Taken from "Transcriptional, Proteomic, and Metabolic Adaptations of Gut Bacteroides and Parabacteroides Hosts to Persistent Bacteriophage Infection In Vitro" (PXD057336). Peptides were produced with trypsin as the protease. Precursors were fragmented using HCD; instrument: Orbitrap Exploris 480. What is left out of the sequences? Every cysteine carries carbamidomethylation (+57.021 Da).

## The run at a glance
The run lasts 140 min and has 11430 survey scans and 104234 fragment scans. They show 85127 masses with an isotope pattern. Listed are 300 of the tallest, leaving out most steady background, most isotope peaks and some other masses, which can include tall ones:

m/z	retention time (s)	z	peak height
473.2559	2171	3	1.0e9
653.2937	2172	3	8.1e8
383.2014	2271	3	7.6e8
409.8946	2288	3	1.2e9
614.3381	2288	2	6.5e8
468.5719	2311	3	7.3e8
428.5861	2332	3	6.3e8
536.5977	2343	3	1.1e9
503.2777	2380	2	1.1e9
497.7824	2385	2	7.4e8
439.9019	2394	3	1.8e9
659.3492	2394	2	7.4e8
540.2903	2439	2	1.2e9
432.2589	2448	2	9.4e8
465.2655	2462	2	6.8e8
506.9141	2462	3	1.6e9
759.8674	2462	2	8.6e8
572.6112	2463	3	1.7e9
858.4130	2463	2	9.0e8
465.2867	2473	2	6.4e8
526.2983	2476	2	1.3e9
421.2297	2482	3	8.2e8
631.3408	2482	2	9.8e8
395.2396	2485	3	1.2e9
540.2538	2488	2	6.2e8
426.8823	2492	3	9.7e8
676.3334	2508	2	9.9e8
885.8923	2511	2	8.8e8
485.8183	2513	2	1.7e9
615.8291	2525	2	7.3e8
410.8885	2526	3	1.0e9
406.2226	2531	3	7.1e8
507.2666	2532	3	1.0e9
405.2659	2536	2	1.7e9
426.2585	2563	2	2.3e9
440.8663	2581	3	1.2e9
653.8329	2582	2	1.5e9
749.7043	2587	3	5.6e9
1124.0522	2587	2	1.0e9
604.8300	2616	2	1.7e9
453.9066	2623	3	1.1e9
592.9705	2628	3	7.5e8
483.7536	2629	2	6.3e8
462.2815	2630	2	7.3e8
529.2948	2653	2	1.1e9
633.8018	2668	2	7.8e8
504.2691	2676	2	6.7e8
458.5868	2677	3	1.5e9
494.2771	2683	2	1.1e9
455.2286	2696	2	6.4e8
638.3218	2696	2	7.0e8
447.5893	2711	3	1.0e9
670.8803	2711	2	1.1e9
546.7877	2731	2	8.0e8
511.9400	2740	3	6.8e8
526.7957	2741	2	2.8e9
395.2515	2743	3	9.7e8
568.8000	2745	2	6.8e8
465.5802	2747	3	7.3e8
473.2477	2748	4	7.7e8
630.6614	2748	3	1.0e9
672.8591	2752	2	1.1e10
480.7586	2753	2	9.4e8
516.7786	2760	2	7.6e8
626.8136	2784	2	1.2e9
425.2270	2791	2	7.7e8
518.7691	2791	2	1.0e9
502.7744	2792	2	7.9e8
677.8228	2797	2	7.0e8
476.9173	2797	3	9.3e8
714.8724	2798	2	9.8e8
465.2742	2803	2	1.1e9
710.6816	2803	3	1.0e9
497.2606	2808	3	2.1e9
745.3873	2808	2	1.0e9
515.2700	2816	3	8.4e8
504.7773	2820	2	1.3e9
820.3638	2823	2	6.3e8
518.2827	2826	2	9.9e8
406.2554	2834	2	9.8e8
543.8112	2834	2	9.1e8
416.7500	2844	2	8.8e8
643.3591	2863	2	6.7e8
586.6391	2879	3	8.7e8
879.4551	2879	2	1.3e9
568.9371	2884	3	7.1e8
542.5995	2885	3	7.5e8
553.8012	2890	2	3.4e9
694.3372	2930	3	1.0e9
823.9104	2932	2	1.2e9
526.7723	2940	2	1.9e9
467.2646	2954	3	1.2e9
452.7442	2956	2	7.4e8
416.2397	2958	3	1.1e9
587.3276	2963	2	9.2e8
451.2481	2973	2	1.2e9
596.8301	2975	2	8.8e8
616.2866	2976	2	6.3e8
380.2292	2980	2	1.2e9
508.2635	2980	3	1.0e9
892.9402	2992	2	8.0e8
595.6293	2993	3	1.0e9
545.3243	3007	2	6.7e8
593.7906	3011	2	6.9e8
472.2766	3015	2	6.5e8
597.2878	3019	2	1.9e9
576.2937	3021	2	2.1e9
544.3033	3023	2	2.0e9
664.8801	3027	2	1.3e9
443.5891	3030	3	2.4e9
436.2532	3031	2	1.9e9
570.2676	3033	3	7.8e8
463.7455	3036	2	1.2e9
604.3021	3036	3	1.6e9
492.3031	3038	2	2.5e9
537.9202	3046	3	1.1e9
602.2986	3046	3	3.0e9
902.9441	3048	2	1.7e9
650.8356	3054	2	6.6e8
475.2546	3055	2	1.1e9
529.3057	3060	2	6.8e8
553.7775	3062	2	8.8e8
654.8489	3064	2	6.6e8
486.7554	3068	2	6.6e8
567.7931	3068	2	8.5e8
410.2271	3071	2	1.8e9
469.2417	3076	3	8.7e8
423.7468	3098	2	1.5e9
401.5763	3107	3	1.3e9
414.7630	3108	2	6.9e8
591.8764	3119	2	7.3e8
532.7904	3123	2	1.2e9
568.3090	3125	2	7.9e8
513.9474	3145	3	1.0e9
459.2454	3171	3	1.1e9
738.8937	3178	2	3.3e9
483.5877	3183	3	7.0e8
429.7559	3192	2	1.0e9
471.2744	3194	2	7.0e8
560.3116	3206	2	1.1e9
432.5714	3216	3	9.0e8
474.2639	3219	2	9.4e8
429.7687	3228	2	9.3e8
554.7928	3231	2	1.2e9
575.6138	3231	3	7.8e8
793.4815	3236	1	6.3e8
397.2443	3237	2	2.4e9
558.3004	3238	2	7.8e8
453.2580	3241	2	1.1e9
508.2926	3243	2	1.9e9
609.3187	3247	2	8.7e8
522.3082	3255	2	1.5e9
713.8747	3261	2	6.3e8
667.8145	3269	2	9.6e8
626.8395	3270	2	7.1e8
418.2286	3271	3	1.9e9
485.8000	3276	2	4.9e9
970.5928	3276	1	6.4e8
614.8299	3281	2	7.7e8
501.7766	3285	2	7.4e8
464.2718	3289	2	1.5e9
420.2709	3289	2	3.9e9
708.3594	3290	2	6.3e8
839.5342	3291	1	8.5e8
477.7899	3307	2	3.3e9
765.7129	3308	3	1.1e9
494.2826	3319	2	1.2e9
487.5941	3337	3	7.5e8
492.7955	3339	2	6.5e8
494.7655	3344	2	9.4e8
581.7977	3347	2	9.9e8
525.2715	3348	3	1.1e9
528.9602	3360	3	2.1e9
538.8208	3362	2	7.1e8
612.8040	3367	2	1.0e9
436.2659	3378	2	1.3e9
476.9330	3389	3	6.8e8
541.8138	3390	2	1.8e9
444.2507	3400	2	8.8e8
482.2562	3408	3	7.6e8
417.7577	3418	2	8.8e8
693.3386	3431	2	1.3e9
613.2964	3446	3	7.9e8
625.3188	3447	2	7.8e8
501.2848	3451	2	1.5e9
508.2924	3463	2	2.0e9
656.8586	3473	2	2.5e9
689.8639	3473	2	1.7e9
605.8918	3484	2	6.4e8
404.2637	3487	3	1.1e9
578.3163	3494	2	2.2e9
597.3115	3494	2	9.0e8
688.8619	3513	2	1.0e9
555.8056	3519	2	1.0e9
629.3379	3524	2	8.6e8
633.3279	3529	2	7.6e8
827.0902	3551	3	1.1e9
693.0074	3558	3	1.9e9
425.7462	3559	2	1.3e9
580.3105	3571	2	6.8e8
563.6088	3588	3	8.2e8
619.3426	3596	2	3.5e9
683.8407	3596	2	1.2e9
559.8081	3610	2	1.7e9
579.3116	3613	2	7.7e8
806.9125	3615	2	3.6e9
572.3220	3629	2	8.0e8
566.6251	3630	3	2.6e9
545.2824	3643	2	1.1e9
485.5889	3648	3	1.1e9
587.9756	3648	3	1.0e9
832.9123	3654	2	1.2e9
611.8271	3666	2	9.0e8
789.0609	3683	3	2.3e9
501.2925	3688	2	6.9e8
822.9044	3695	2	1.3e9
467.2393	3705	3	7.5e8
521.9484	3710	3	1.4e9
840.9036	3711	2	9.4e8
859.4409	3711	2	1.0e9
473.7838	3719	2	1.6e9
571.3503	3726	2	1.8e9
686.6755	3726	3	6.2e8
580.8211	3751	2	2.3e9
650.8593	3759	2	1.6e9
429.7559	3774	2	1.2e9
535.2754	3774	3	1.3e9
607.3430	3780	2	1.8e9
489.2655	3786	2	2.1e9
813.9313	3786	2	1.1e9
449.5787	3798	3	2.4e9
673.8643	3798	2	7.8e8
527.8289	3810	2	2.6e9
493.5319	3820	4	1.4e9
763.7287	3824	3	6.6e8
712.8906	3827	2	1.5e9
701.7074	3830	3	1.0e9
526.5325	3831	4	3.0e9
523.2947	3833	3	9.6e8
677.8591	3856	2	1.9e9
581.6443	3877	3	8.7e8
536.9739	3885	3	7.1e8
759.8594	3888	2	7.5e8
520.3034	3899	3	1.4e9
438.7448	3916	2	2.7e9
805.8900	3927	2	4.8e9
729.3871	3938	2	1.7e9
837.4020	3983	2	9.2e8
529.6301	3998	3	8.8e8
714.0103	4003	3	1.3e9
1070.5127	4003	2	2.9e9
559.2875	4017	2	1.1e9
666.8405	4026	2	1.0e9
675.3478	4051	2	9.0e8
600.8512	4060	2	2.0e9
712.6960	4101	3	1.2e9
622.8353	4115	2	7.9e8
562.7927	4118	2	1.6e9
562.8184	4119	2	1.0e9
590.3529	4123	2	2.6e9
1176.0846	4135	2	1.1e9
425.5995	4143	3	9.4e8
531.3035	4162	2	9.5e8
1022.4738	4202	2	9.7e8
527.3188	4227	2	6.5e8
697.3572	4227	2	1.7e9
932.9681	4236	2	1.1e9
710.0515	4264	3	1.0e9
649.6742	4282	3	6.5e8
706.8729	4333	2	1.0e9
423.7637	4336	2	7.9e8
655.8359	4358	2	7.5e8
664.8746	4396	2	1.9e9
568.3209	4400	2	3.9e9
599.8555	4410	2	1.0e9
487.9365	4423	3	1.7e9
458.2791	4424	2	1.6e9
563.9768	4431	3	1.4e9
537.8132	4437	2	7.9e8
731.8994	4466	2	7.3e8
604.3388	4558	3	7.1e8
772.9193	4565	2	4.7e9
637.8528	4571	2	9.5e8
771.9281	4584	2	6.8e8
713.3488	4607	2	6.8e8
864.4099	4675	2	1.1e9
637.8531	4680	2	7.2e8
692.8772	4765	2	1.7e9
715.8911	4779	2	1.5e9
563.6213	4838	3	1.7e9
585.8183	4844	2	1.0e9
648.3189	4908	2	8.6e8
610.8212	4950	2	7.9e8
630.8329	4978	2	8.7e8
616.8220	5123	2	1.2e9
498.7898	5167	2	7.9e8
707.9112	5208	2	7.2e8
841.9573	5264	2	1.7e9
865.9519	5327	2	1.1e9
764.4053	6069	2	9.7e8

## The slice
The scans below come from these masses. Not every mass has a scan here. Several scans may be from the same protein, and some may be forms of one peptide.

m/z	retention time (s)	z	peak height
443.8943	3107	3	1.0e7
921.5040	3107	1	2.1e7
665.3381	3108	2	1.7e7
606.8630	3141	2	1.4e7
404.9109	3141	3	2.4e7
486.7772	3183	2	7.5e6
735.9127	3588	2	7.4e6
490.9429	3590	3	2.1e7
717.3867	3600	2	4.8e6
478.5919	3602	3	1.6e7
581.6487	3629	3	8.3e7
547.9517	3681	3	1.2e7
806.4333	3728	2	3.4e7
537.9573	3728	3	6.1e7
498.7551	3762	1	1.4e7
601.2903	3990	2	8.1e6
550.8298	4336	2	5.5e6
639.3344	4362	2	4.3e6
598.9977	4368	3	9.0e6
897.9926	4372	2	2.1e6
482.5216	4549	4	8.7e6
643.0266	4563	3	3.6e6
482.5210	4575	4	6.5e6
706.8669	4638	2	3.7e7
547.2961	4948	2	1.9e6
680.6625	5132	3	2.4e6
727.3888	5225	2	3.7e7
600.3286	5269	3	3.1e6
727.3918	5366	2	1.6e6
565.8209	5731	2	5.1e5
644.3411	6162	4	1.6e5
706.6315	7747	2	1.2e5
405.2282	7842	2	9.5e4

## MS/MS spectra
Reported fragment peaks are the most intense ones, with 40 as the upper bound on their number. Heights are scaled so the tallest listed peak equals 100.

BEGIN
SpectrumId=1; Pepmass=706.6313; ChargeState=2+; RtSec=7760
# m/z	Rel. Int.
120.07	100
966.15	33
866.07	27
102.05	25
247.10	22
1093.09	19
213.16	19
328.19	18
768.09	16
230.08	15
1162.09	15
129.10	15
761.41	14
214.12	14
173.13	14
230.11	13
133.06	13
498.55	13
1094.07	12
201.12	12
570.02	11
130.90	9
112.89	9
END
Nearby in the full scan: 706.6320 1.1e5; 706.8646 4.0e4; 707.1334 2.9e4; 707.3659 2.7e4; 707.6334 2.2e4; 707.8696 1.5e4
Peak identities: nothing assigned
Putative peptide: no peptide assigned

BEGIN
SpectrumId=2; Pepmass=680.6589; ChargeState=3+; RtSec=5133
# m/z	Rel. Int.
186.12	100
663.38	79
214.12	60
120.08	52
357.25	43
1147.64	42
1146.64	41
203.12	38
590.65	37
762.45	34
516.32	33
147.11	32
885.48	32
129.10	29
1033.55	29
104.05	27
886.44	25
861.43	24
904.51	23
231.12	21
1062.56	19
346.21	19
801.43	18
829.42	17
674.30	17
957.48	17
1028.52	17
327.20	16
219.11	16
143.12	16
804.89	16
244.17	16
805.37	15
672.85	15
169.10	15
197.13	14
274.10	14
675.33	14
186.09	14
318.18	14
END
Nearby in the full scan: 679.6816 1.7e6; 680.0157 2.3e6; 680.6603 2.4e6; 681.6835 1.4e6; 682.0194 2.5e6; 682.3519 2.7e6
Peak identities: 147.11 y1 +K, 346.21 y3 +AQ, 516.32 y5 +GL, 663.38 y6 +F, 762.45 y7 +V, 1062.56 y10 +DGQ, 861.43 y16²⁺, 231.12 b2 +MV, 674.30 b6, 129.10 y1-H2O, 203.12 a2, 318.18 internal-FGL, 104.05 immonium M, 120.08 immonium F
Putative peptide: MVSCPVMTADGQVFGLAQK isolated at M+1
Confidence: 0.85
Alternatives: another sequence or form (confidence 0.15)

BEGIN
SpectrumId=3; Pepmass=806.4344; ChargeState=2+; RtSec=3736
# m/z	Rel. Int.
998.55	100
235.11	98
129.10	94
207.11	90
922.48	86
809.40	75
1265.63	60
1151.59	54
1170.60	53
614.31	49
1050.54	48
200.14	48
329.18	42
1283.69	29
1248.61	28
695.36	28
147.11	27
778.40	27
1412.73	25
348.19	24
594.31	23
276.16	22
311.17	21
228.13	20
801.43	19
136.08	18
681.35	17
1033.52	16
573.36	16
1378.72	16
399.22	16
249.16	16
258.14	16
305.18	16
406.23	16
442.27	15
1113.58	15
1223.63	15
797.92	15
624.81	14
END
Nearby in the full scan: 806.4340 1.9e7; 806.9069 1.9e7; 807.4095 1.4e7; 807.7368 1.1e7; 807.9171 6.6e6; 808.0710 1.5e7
Peak identities: 147.11 y1 +K, 276.16 y2 +E, 573.36 y5 +ALI, 998.55 y9, 1113.58 y10 +D, 1170.60 y11 +G, 1283.69 y12 +L, 1412.73 y13 +E, 200.14 b2 +AK, 329.18 b3 +E, 442.27 b4 +L, 614.31 b6 +GD, 1223.63 b12, 129.10 y1-H2O, 258.14 y2-H2O, 311.17 b3-H2O, 797.92 parent-NH3²⁺, 399.22 internal-VDAL
Putative peptide: AKELGDPNVDALIEK
Confidence: 0.99
Further peaks fit a co-eluting peptide: SFLNTQLNTSTTGTK, 2+, precursor 806.91. Ions: 235.11 b2, 305.18 y3, 348.19 b3, 406.23 y4, 594.31 y6, 695.36 y7, 809.40 y8, 922.48 y9, 1050.54 y10, 1151.59 y11, 1265.63 y12, 1378.72 y13

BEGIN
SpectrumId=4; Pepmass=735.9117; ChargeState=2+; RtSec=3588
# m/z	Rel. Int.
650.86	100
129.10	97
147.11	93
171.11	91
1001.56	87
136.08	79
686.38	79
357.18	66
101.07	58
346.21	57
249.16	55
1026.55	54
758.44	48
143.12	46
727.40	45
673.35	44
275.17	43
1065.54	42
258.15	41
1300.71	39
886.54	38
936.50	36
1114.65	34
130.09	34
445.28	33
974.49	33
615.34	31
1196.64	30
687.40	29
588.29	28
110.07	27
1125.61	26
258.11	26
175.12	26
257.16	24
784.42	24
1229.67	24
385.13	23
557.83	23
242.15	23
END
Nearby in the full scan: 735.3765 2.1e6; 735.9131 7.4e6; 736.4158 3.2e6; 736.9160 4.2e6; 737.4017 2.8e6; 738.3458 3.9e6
Peak identities: 147.11 y1 +K, 275.17 y2 +Q, 346.21 y3 +A, 445.28 y4 +V, 687.40 y6 +LE, 758.44 y7 +A, 886.54 y8 +K, 1001.56 y9 +D, 1114.65 y10 +I, 557.83 y10²⁺, 1229.67 y11 +D, 615.34 y11²⁺, 1300.71 y12 +A, 650.86 y12²⁺, 686.38 y13²⁺ +A, 171.11 b2 +VA, 242.15 b3 +A, 357.18 b4 +D, 784.42 b8, 1026.55 b10 +LE, 1125.61 b11 +V, 1196.64 b12 +A, 129.10 y1-H2O, 130.09 y1-NH3, 257.16 y2-H2O, 258.15 y2-NH3, 143.12 a2, 727.40 parent-NH3²⁺, 258.11 internal-AAD, 101.07 immonium Q
Putative peptide: VAADIDKALEVAQK
Confidence: 0.99

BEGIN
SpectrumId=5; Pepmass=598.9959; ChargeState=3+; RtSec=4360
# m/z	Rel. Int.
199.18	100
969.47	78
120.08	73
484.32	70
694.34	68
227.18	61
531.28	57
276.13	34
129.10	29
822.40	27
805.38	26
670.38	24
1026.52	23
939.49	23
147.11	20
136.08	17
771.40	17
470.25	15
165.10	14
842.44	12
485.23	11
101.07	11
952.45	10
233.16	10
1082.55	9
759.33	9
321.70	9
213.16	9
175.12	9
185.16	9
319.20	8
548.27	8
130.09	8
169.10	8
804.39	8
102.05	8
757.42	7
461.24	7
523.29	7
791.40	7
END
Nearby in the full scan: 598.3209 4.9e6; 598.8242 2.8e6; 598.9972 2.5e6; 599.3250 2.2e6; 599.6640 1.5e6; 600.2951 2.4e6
Peak identities: 147.11 y1 +K, 523.29 y5, 771.40 y7 +TF, 842.44 y8 +A, 939.49 y9 +P, 470.25 y9²⁺, 1026.52 y10 +S, 670.38 b6, 129.10 y1-H2O, 130.09 y1-NH3, 461.24 y9-H2O²⁺, 120.08 immonium F
Putative peptide: VNKTNIVSPATFFSAAK
Confidence: 0.90
Further peaks fit a co-eluting peptide: LLFQYPDATK, 2+, precursor 598.32. Ions: 227.18 b2, 319.20 y3, 531.28 y5, 694.34 y6, 822.40 y7, 969.47 y8, 1082.55 y9

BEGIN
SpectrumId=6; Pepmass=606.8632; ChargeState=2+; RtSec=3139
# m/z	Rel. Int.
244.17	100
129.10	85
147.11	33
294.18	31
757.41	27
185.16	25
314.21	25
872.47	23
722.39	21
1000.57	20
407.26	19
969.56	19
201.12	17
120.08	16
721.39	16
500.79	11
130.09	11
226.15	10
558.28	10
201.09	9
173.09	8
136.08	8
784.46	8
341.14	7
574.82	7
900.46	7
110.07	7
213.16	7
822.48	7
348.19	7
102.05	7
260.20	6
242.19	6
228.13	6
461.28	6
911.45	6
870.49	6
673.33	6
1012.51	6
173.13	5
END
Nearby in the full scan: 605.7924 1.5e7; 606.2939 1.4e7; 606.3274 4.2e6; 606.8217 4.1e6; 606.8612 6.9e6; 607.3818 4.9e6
Peak identities: 147.11 y1 +K, 244.17 y2 +P, 872.47 y8, 1000.57 y9 +K, 500.79 y9²⁺, 213.16 b2 +VL, 969.56 b9, 129.10 y1-H2O, 130.09 y1-NH3, 226.15 y2-H2O, 185.16 a2
Putative peptide: VLKDALTIDPK
Confidence: 0.90

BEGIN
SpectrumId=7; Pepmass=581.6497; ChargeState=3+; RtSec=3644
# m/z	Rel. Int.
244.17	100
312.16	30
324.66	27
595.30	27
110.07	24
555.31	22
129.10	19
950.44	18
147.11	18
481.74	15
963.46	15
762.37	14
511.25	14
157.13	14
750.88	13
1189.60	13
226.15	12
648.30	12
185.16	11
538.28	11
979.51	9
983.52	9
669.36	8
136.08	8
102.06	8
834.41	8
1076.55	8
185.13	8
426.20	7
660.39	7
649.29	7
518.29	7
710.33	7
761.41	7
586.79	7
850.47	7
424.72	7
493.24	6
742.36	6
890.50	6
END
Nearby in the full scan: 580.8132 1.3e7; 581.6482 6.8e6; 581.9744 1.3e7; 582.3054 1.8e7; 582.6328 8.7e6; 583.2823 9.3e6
Peak identities: 147.11 y1 +K, 244.17 y2 +P, 834.41 b8, 963.46 b9 +E, 1076.55 b10 +I, 129.10 y1-H2O, 102.06 immonium E
Putative peptide: ISNGIDFSEIPLRGPK
Confidence: 0.30
Alternatives: ENQKFPEPIITPTTK (confidence 0.05); another sequence or form (confidence 0.65)
The evidence is split between these peptides.

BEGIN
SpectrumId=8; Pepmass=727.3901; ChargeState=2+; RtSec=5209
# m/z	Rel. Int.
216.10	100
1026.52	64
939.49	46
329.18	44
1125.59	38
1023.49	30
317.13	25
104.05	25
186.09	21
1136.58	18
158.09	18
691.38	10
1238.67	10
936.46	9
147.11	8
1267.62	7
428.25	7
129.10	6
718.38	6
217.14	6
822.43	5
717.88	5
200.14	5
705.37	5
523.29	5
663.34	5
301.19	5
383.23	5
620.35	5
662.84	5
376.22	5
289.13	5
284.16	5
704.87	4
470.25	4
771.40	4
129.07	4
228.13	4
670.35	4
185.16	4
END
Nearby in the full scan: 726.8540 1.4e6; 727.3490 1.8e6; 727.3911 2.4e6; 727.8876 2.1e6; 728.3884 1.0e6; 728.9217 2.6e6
Relative to scan 5, this peptide measures about 341.20 Da lighter. The peaks in common include scan 5's y1, y5, y7, y9, y9²⁺ and y10. Moved by the same mass: scan 5's b6 to 329.18 (b3 here).
Peak identities: 147.11 y1 +K, 376.22 y4 +SAA, 523.29 y5 +F, 670.35 y6 +F, 771.40 y7 +T, 939.49 y9 +PA, 470.25 y9²⁺, 1026.52 y10 +S, 1125.59 y11 +V, 1238.67 y12 +I, 216.10 b2 +TN, 329.18 b3 +I, 428.25 b4 +V, 129.10 y1-H2O, 200.14 y2-H2O, 301.19 a3, 718.38 parent-H2O²⁺, 228.13 internal-NI, 284.16 internal-VSP
Putative peptide: TNIVSPATFFSAAK
Confidence: 0.99
Further peaks fit a co-eluting peptide: NAMLSNMACSLIK, 2+, precursor 726.85. Ions: 186.09 b2, 317.13 b3, 620.35 y5, 691.38 y6, 822.43 y7, 936.46 y8, 1023.49 y9, 1136.58 y10, 1267.62 y11

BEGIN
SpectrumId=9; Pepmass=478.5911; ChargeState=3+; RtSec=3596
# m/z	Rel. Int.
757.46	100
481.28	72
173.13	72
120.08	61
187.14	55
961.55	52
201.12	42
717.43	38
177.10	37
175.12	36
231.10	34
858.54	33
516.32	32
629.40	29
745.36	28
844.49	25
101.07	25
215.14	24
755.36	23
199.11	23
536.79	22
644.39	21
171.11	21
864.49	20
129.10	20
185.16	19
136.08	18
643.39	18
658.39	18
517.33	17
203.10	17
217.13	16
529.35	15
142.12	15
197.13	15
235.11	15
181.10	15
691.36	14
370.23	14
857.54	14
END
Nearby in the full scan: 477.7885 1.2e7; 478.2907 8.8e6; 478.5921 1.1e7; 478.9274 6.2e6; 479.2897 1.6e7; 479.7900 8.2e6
Peak identities: 175.12 y1 +R, 717.43 y6, 864.49 y7 +F, 961.55 y8 +P, 481.28 y8²⁺, 215.14 b2 +IT, 536.79 y9-H2O²⁺, 197.13 b2-H2O, 187.14 a2, 120.08 immonium F
Putative peptide: ITEEPFSIDVKR
Confidence: 0.90

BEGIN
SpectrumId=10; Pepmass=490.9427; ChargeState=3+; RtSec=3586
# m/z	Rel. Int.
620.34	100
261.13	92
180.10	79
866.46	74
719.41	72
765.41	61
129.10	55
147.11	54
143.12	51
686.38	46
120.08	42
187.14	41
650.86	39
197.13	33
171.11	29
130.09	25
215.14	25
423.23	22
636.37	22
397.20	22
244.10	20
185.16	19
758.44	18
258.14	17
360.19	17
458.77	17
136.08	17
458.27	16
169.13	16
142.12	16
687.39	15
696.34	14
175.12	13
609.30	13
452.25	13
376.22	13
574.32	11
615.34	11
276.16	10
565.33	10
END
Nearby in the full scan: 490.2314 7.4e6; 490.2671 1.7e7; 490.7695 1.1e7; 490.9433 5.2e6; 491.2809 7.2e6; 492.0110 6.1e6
Same neutral mass as scan 4, at another charge and at about the same time. The peaks in common include that scan's b2, y1, y7, y11²⁺, y12²⁺ and y13²⁺.
Peak identities: 147.11 y1 +K, 574.32 y5, 758.44 y7 +AL, 615.34 y11²⁺, 650.86 y12²⁺ +A, 686.38 y13²⁺ +A, 171.11 b2 +VA, 129.10 y1-H2O, 130.09 y1-NH3, 258.14 y2-NH3, 452.25 b5-H2O, 143.12 a2
Putative peptide: VAADIDKALEVAQK
Confidence: 0.99

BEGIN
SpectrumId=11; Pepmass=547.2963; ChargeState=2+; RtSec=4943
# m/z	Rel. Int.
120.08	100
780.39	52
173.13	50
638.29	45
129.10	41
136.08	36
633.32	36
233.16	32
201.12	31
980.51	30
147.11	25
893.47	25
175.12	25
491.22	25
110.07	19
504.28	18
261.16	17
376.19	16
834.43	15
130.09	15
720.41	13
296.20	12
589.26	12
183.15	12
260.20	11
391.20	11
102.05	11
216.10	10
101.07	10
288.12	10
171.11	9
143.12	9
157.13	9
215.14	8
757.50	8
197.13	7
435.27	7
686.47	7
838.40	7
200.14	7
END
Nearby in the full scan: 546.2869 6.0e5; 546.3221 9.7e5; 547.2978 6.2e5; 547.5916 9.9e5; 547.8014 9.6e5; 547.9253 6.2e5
Peak identities: 175.12 y1 +R, 391.20 y3 +SE, 504.28 y4 +L, 633.32 y5 +E, 780.39 y6 +F, 893.47 y7 +L, 980.51 y8 +S, 201.12 b2 +LS, 296.20 b3-H2O, 173.13 a2, 233.16 internal-LF-CO, 261.16 internal-LF, 102.05 immonium E, 120.08 immonium F
Putative peptide: LSLFELSER
Confidence: 0.99

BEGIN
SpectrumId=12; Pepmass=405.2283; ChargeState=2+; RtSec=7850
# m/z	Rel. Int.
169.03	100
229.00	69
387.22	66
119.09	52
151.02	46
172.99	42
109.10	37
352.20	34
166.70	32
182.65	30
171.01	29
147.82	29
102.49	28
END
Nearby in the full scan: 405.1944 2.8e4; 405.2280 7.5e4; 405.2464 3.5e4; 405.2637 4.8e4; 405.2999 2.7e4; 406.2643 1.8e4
Peak identities: 387.22 b4
Putative peptide: STVVFTR
Confidence: 0.60
Alternatives: another sequence or form (confidence 0.40)

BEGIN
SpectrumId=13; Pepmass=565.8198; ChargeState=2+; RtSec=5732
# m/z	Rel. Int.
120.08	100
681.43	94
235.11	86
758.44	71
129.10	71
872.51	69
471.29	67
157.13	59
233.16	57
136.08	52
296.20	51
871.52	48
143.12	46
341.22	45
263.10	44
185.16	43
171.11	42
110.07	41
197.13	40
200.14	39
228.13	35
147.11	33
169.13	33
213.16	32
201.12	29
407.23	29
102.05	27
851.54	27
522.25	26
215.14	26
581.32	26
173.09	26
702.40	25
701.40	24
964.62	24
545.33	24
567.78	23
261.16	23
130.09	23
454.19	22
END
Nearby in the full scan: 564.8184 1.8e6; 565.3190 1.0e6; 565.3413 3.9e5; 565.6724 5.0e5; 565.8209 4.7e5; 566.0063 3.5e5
Peak identities: nothing assigned
Putative peptide: unknown

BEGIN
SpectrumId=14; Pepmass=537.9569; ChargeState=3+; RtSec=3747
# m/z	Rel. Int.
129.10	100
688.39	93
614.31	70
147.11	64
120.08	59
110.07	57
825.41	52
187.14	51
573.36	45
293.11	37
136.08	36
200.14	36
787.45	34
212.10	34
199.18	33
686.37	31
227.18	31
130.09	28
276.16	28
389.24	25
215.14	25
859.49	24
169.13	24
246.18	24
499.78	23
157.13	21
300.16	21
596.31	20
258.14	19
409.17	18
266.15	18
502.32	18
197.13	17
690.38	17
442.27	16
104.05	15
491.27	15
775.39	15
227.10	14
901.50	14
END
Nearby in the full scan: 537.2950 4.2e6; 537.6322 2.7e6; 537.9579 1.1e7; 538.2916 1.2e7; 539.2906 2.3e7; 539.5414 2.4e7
Same neutral mass as scan 3, at another charge and at about the same time. Recurring here: scan 3's b2, b4, b6, y1, y2 and y5.
Peak identities: 147.11 y1 +K, 276.16 y2 +E, 389.24 y3 +I, 502.32 y4 +L, 573.36 y5 +A, 688.39 y6 +D, 787.45 y7 +V, 901.50 y8 +N, 499.78 y9²⁺ +P, 200.14 b2 +AK, 442.27 b4 +EL, 614.31 b6 +GD, 825.41 b8 +PN, 129.10 y1-H2O, 130.09 y1-NH3, 258.14 y2-H2O, 491.27 y9-NH3²⁺, 596.31 b6-H2O, 199.18 internal-LI-CO, 212.10 internal-PN, 227.18 internal-LI, 300.16 internal-ELG
Putative peptide: AKELGDPNVDALIEK
Confidence: 0.99

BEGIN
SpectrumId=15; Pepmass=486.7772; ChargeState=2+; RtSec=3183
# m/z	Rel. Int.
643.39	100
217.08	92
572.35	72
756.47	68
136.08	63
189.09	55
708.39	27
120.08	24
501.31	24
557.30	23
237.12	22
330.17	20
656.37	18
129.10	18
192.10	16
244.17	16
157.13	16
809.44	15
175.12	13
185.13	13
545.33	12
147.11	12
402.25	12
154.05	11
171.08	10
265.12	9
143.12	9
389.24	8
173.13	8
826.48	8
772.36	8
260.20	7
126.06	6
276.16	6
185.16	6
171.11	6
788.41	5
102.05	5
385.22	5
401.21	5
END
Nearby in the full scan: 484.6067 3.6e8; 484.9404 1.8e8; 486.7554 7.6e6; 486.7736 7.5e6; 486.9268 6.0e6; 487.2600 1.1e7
Peak identities: 175.12 y1 +R, 402.25 y3 +NI, 501.31 y4 +V, 572.35 y5 +A, 643.39 y6 +A, 756.47 y7 +L, 217.08 b2 +SE, 330.17 b3 +L, 401.21 b4 +A, 385.22 y3-NH3, 189.09 a2, 143.12 internal-AV-CO, 157.13 internal-LA-CO, 171.11 internal-AV, 185.13 internal-LA, 102.05 immonium E
Putative peptide: SELAAVNIR
Confidence: 0.99

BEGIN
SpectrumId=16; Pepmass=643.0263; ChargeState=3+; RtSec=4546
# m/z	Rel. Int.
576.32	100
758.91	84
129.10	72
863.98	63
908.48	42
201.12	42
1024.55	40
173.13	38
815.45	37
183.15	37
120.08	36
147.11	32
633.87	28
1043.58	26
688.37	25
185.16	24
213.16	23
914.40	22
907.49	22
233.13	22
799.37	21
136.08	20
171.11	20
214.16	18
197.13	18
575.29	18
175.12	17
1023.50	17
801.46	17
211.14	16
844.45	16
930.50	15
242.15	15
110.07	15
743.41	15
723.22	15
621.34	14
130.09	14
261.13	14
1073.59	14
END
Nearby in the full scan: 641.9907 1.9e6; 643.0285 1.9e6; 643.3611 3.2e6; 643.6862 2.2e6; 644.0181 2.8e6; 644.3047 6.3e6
Peak identities: 147.11 y1 +K, 758.91 y14²⁺, 815.45 y15²⁺ +L, 863.98 y16²⁺ +P, 907.49 y17²⁺ +S, 201.12 b2 +IS, 129.10 y1-H2O, 130.09 y1-NH3, 576.32 y11-NH3²⁺, 173.13 a2, 171.11 internal-IG, 183.15 internal-PL-CO, 211.14 internal-PL, 110.07 immonium H, 120.08 immonium F
Putative peptide: ISPLSFNDHALSSIGIKK
Confidence: 0.90

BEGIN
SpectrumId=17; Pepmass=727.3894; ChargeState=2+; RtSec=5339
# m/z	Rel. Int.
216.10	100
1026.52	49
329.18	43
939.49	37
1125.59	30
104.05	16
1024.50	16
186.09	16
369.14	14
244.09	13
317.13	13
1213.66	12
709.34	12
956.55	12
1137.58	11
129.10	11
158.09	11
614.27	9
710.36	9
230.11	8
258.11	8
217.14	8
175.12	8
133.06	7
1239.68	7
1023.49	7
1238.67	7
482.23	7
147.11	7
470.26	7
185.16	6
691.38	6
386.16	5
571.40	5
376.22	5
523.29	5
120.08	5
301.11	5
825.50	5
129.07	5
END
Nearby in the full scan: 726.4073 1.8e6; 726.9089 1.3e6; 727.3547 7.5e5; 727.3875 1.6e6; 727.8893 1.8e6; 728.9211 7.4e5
The same precursor as scan 8, but 2 min later. The peaks in common include that scan's b3, y1, y4, y5, y9, y10, y11 and y12.
Peak identities: 147.11 y1 +K, 376.22 y4 +SAA, 523.29 y5 +F, 939.49 y9, 1026.52 y10 +S, 1125.59 y11 +V, 1238.67 y12 +I, 216.10 b2 +TN, 329.18 b3 +I, 129.10 y1-H2O, 230.11 internal-SAA, 120.08 immonium F, 1239.68 y12+i
Putative peptide: TNIVSPATFFSAAK
Confidence: 0.99

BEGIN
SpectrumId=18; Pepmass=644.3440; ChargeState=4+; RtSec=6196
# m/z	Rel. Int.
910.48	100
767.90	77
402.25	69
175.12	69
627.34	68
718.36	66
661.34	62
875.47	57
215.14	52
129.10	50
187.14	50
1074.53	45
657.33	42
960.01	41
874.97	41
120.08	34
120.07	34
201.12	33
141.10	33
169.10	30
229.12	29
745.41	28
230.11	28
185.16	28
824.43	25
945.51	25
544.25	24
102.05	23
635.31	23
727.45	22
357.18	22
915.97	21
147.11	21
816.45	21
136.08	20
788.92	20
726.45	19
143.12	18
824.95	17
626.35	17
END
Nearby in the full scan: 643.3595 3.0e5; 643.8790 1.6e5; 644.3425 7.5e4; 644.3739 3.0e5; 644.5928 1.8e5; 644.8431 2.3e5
Peak identities: nothing assigned
Putative peptide: no peptide assigned

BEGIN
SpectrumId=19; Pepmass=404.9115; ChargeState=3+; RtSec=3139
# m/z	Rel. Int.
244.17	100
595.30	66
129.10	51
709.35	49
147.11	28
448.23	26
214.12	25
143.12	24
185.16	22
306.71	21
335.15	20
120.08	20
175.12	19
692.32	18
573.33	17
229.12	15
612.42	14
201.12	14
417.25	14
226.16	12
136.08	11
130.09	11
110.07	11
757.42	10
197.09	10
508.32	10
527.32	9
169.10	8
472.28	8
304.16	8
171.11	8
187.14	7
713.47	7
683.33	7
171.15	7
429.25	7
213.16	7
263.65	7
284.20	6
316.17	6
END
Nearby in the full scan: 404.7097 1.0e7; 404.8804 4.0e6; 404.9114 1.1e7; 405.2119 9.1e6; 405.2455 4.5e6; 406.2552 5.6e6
The same neutral mass as scan 6, in a different charge state and at about the same time. Recurring here: scan 6's b2, y1 and y2.
Peak identities: 147.11 y1 +K, 244.17 y2 +P, 472.28 y4 +ID, 573.33 y5 +T, 213.16 b2 +VL, 527.32 b5 +KDA, 129.10 y1-H2O, 130.09 y1-NH3, 226.16 y2-H2O, 185.16 a2
Putative peptide: VLKDALTIDPK
Confidence: 0.99

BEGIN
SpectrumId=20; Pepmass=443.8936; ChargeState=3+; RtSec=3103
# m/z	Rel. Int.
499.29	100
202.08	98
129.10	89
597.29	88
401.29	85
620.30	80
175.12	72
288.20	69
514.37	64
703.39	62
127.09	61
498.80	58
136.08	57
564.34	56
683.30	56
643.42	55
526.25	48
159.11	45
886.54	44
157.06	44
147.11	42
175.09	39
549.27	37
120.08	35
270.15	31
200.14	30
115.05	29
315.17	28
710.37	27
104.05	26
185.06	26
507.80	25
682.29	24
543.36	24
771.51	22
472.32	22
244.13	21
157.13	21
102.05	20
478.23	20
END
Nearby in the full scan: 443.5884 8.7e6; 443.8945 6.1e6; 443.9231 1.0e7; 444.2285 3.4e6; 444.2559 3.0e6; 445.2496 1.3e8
Peak identities: 147.11 y1 +K, 526.25 y4 +SYE, 597.29 y5 +A, 710.37 y6 +L, 244.13 b2 +KD, 478.23 b4 +YA, 549.27 b5 +A, 620.30 b6 +A, 129.10 y1-H2O, 102.05 immonium E, 136.08 immonium Y
Putative peptide: KDYAAALASYEK
Confidence: 0.99
Further peaks fit a co-eluting peptide: SNIQDKELILR, 3+, precursor 443.59. Ions: 175.12 y1, 202.08 b2, 288.20 y2, 315.17 b3, 401.29 y3, 514.37 y4, 643.42 y5, 886.54 y7

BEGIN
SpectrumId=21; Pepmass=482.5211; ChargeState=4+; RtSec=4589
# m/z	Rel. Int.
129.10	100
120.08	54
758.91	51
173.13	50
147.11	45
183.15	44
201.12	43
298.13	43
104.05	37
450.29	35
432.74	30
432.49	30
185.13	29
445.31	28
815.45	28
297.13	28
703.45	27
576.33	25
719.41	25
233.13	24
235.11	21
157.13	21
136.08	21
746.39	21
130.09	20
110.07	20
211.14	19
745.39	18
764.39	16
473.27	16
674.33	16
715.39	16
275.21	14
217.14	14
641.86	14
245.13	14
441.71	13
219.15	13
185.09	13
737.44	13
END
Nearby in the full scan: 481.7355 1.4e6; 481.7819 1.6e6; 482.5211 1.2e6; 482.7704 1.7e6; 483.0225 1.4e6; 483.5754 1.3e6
Same neutral mass as scan 16, in a different charge state. The peaks in common include that scan's b2, y1, y14²⁺ and y15²⁺.
Peak identities: 147.11 y1 +K, 275.21 y2 +K, 445.31 y4 +GI, 641.86 y12²⁺, 715.39 y13²⁺ +F, 758.91 y14²⁺ +S, 815.45 y15²⁺ +L, 576.33 y16³⁺ +P, 432.49 y16⁴⁺, 201.12 b2 +IS, 129.10 y1-H2O, 130.09 y1-NH3, 173.13 a2, 157.13 internal-AL-CO, 183.15 internal-PL-CO, 185.09 internal-SP, 185.13 internal-AL, 211.14 internal-PL, 235.11 internal-SF, 110.07 immonium H, 120.08 immonium F, 432.74 y16⁴⁺+i
Putative peptide: ISPLSFNDHALSSIGIKK
Confidence: 0.90

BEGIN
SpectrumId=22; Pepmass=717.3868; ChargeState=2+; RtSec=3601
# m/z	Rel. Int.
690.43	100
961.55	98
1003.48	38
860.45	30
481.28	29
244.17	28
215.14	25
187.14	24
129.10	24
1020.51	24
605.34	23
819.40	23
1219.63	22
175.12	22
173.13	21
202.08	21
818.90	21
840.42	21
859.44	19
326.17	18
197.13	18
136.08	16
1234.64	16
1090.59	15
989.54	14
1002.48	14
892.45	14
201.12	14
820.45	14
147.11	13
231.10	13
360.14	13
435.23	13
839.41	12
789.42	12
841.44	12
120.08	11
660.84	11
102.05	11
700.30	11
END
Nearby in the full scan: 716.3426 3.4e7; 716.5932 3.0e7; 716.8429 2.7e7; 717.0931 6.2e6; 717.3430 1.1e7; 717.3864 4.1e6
The same neutral mass as scan 9, at another charge and at about the same time. Recurring here: that scan's b2, y1, y8 and y8²⁺.
Peak identities: 175.12 y1 +R, 961.55 y8, 481.28 y8²⁺, 1090.59 y9 +E, 1219.63 y10 +E, 660.84 y11²⁺ +T, 215.14 b2 +IT, 197.13 b2-H2O, 326.17 b3-H2O, 187.14 a2, 360.14 internal-TEE, 102.05 immonium E, 120.08 immonium F
Putative peptide: ITEEPFSIDVKR
Confidence: 0.90
Further peaks fit a co-eluting peptide: TVTIQEQSLPYR, 2+, precursor 717.89. Ions: 201.12 b2, 435.23 y3, 892.45 y7, 1020.51 y8, 1234.64 y10

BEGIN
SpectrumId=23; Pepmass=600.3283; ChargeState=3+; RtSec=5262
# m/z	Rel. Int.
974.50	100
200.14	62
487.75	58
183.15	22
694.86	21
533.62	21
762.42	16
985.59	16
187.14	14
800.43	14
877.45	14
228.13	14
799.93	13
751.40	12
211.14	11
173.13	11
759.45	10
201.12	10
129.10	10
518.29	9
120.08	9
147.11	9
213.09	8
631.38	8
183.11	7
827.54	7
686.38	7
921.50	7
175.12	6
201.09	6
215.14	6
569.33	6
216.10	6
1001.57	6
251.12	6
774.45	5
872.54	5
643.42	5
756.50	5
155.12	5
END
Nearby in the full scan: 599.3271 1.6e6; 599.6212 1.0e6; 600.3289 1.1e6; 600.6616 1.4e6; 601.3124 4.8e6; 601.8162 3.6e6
Relative to scan 21, the neutral mass is about 128.09 Da lighter. Recurring here: that scan's b2 and y1. Shifted by that mass, divided by the ion's charge: that scan's y14²⁺ to 694.86 (y13²⁺ here), y15²⁺ to 751.40 (y14²⁺ here), y16³⁺ to 533.62 (y15³⁺ here).
Peak identities: 147.11 y1 +K, 694.86 y13²⁺, 751.40 y14²⁺ +L, 799.93 y15²⁺ +P, 533.62 y15³⁺, 201.12 b2 +IS, 129.10 y1-H2O, 183.11 b2-H2O, 173.13 a2, 120.08 immonium F, 800.43 y15²⁺+i
Putative peptide: ISPLSFNDHALSSIGIK
Confidence: 0.90
Further peaks fit a co-eluting peptide: NLPDMLTELR, 2+, precursor 601.31. Ions: 175.12 y1, 228.13 b2, 518.29 y4, 631.38 y5, 762.42 y6, 877.45 y7, 974.50 y8

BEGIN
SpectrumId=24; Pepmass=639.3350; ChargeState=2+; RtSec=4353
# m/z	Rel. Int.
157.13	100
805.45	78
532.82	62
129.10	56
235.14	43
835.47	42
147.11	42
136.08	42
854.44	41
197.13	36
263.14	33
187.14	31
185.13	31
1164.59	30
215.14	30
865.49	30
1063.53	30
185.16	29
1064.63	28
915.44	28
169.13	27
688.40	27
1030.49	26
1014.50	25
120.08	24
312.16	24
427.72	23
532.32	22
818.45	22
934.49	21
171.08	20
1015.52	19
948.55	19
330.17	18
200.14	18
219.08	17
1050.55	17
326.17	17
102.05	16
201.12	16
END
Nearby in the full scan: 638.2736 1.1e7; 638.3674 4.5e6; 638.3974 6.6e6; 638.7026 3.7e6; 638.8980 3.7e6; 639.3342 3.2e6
Relative to scan 22, this peptide measures about 156.10 Da lighter. The peaks in common include that scan's b2. Shifted by that mass: scan 22's y8 to 805.45 (y7 here), y9 to 934.49 (y8 here), y10 to 1063.53 (y9 here).
Peak identities: 147.11 y1 +K, 805.45 y7, 934.49 y8 +E, 1063.53 y9 +E, 215.14 b2 +IT, 129.10 y1-H2O, 197.13 b2-H2O, 326.17 b3-H2O, 187.14 a2, 102.05 immonium E, 120.08 immonium F
Putative peptide: ITEEPFSIDVK
Confidence: 0.99

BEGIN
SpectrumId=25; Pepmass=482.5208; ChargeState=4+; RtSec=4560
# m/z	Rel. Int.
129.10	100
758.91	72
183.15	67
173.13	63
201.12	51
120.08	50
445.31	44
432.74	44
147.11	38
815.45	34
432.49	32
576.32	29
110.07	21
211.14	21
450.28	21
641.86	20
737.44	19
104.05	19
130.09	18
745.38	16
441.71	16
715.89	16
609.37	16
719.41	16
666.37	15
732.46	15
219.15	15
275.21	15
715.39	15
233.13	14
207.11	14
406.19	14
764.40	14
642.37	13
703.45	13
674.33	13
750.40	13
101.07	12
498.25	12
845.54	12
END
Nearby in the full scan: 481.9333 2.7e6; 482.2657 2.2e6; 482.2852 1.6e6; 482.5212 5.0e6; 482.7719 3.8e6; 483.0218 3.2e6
Same precursor as scan 21 and at about the same time. Shared peaks include that scan's y2, y4, y12²⁺, y13²⁺, y14²⁺, y15²⁺, y16³⁺ and y16⁴⁺.
Peak identities: 147.11 y1 +K, 275.21 y2 +K, 445.31 y4 +GI, 732.46 y7 +SSI, 845.54 y8 +L, 641.86 y12²⁺, 715.39 y13²⁺ +F, 758.91 y14²⁺ +S, 815.45 y15²⁺ +L, 576.32 y16³⁺ +P, 432.49 y16⁴⁺, 201.12 b2 +IS, 129.10 y1-H2O, 130.09 y1-NH3, 450.28 y9-NH3²⁺, 750.40 y14-NH3²⁺, 173.13 a2, 183.15 internal-PL-CO, 211.14 internal-PL, 110.07 immonium H, 120.08 immonium F, 432.74 y16⁴⁺+i, 715.89 y13²⁺+i
Putative peptide: ISPLSFNDHALSSIGIKK
Confidence: 0.99

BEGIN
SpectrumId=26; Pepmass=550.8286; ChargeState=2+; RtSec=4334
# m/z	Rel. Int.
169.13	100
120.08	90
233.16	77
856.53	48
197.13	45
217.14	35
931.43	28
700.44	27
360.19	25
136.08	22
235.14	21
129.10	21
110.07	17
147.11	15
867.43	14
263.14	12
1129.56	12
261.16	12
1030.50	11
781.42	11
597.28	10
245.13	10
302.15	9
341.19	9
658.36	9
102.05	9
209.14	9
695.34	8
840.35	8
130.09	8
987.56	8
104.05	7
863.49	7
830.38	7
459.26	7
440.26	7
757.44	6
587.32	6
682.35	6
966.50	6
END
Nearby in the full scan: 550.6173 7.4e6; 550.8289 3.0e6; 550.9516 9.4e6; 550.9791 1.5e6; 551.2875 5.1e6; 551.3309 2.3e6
Peak identities: 147.11 y1 +K, 700.44 y6, 856.53 y8 +GV, 987.56 y9 +M, 245.13 b2 +LM, 302.15 b3 +G, 129.10 y1-H2O, 130.09 y1-NH3, 217.14 a2, 104.05 immonium M
Putative peptide: LMGVAQLQLK
Confidence: 0.99
Further peaks fit a co-eluting peptide: FIPVYVTENM[+15.9949]VGHK, 3+, precursor 550.62. Ions: 261.16 b2, 341.19 y3, 440.26 y4, 830.38 y7, 931.43 y8, 1030.50 y9

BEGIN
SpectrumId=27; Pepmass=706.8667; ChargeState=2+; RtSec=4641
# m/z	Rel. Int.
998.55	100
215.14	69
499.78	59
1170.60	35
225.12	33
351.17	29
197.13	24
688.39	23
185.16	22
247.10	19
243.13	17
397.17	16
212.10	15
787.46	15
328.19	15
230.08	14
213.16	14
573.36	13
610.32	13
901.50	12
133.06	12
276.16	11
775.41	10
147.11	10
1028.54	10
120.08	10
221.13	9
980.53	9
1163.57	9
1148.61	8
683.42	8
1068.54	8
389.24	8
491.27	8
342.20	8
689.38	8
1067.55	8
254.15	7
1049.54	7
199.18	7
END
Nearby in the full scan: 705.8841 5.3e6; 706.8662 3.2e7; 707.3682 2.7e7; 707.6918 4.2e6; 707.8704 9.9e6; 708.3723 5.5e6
Compared with scan 14, this peptide measures about 199.13 Da lighter. The peaks in common include that scan's y1, y2, y3, y5, y6, y7, y8 and y9²⁺. Shifted by that mass: scan 14's b4 to 243.13 (b2 here).
Peak identities: 147.11 y1 +K, 276.16 y2 +E, 389.24 y3 +I, 573.36 y5 +AL, 688.39 y6 +D, 787.46 y7 +V, 901.50 y8 +N, 998.55 y9 +P, 499.78 y9²⁺, 1170.60 y11 +GD, 243.13 b2 +EL, 491.27 y9-NH3²⁺, 225.12 b2-H2O, 397.17 b4-H2O, 215.14 a2, 212.10 internal-PN, 610.32 internal-PNVDAL
Putative peptide: ELGDPNVDALIEK
Confidence: 0.99

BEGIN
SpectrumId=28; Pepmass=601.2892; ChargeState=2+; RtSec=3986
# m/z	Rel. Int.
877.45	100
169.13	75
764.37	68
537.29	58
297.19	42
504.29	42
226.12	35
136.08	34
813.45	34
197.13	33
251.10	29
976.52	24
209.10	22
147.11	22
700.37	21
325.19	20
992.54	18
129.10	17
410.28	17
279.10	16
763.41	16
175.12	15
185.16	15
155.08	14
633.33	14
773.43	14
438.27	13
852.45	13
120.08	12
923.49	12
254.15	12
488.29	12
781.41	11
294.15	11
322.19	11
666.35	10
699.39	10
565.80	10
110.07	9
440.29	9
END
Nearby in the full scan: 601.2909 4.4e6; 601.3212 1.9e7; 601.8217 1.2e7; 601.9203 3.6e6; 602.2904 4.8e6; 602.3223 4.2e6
Peak identities: 147.11 y1 +K, 781.41 y7, 852.45 y8 +A, 923.49 y9 +A, 279.10 b2 +DY, 129.10 y1-H2O, 251.10 a2, 136.08 immonium Y
Putative peptide: DYAAALASYEK
Confidence: 0.90
Further peaks fit a co-eluting peptide: AGPVLMEPIM[+15.9949]K, 2+, precursor 601.32. Ions: 226.12 b3, 294.15 y2, 325.19 b4, 438.27 b5, 504.29 y4, 633.33 y5, 764.37 y6, 877.45 y7, 976.52 y8

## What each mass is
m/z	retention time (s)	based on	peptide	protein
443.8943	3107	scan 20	KDYAAALASYEK	Tetratricopeptide repeat protein (A0A414KZF4)
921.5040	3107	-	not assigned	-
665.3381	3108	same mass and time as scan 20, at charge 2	KDYAAALASYEK	Tetratricopeptide repeat protein (A0A414KZF4)
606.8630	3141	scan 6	VLKDALTIDPK	Tetratricopeptide repeat protein (A0A414KZF4)
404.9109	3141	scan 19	VLKDALTIDPK	Tetratricopeptide repeat protein (A0A414KZF4)
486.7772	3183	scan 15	SELAAVNIR	Tetratricopeptide repeat protein (A0A414KZF4)
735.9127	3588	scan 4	VAADIDKALEVAQK	Tetratricopeptide repeat protein (A0A414KZF4)
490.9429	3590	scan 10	VAADIDKALEVAQK	Tetratricopeptide repeat protein (A0A414KZF4)
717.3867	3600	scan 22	ITEEPFSIDVKR	Transmembrane protein (A0A6N2X1D8)
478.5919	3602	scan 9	ITEEPFSIDVKR	Transmembrane protein (A0A6N2X1D8)
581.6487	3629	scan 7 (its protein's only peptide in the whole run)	ISNGIDFSEIPLRGPK (only a guess)	Glycosyl transferase, group 1 (Q8A8I9), if the peptide is right (rests on one peptide)
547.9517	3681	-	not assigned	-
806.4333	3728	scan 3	AKELGDPNVDALIEK	Tetratricopeptide repeat protein (A0A414KZF4)
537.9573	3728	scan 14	AKELGDPNVDALIEK	Tetratricopeptide repeat protein (A0A414KZF4)
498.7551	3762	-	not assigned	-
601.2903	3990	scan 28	DYAAALASYEK	Tetratricopeptide repeat protein (A0A414KZF4)
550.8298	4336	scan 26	LMGVAQLQLK	Tetratricopeptide repeat protein (A0A414KZF4)
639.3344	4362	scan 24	ITEEPFSIDVK	Transmembrane protein (A0A6N2X1D8)
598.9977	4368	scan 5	VNKTNIVSPATFFSAAK	Tetratricopeptide repeat protein (A0A414KZF4)
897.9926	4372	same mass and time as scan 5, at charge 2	VNKTNIVSPATFFSAAK	Tetratricopeptide repeat protein (A0A414KZF4)
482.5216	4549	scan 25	ISPLSFNDHALSSIGIKK	Tetratricopeptide repeat protein (A0A414KZF4)
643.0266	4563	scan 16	ISPLSFNDHALSSIGIKK	Tetratricopeptide repeat protein (A0A414KZF4)
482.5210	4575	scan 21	ISPLSFNDHALSSIGIKK	Tetratricopeptide repeat protein (A0A414KZF4)
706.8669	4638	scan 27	ELGDPNVDALIEK	Tetratricopeptide repeat protein (A0A414KZF4)
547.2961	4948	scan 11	LSLFELSER	Transmembrane protein (A0A6N2X1D8)
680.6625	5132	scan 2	MVSCPVMTADGQVFGLAQK isolated at M+1	Tetratricopeptide repeat protein (A0A414KZF4)
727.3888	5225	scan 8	TNIVSPATFFSAAK	Tetratricopeptide repeat protein (A0A414KZF4)
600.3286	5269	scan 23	ISPLSFNDHALSSIGIK	Tetratricopeptide repeat protein (A0A414KZF4)
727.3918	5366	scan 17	TNIVSPATFFSAAK	Tetratricopeptide repeat protein (A0A414KZF4)
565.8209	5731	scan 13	not assigned	-
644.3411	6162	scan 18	not assigned	-
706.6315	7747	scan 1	not assigned	-
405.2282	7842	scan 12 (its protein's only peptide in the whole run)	STVVFTR (uncertain)	Uncharacterized AAA domain-containing protein ycf46 (A0AB37MHF9), if the peptide is right (rests on one peptide)

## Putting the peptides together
- Scans 2, 3, 4, 5, 6, 8, 10, 14, 15, 16, 17, 19, 20, 21, 23, 25, 26, 27 and 28: 13 peptides of Tetratricopeptide repeat protein (DW712_22450, A0A414KZF4, Bacteroides intestinalis). These scans cover residues 166-184, 207-224, 287-300, 360-388, 494-502, 512-522, 529-538 and 550-564 of its 567 residues.
- Scans 9, 11, 22 and 24: 3 peptides of Transmembrane protein (BILFYP9_04094, A0A6N2X1D8, Bacteroides intestinalis). These scans cover residues 77-88 and 105-113 of its 132 residues.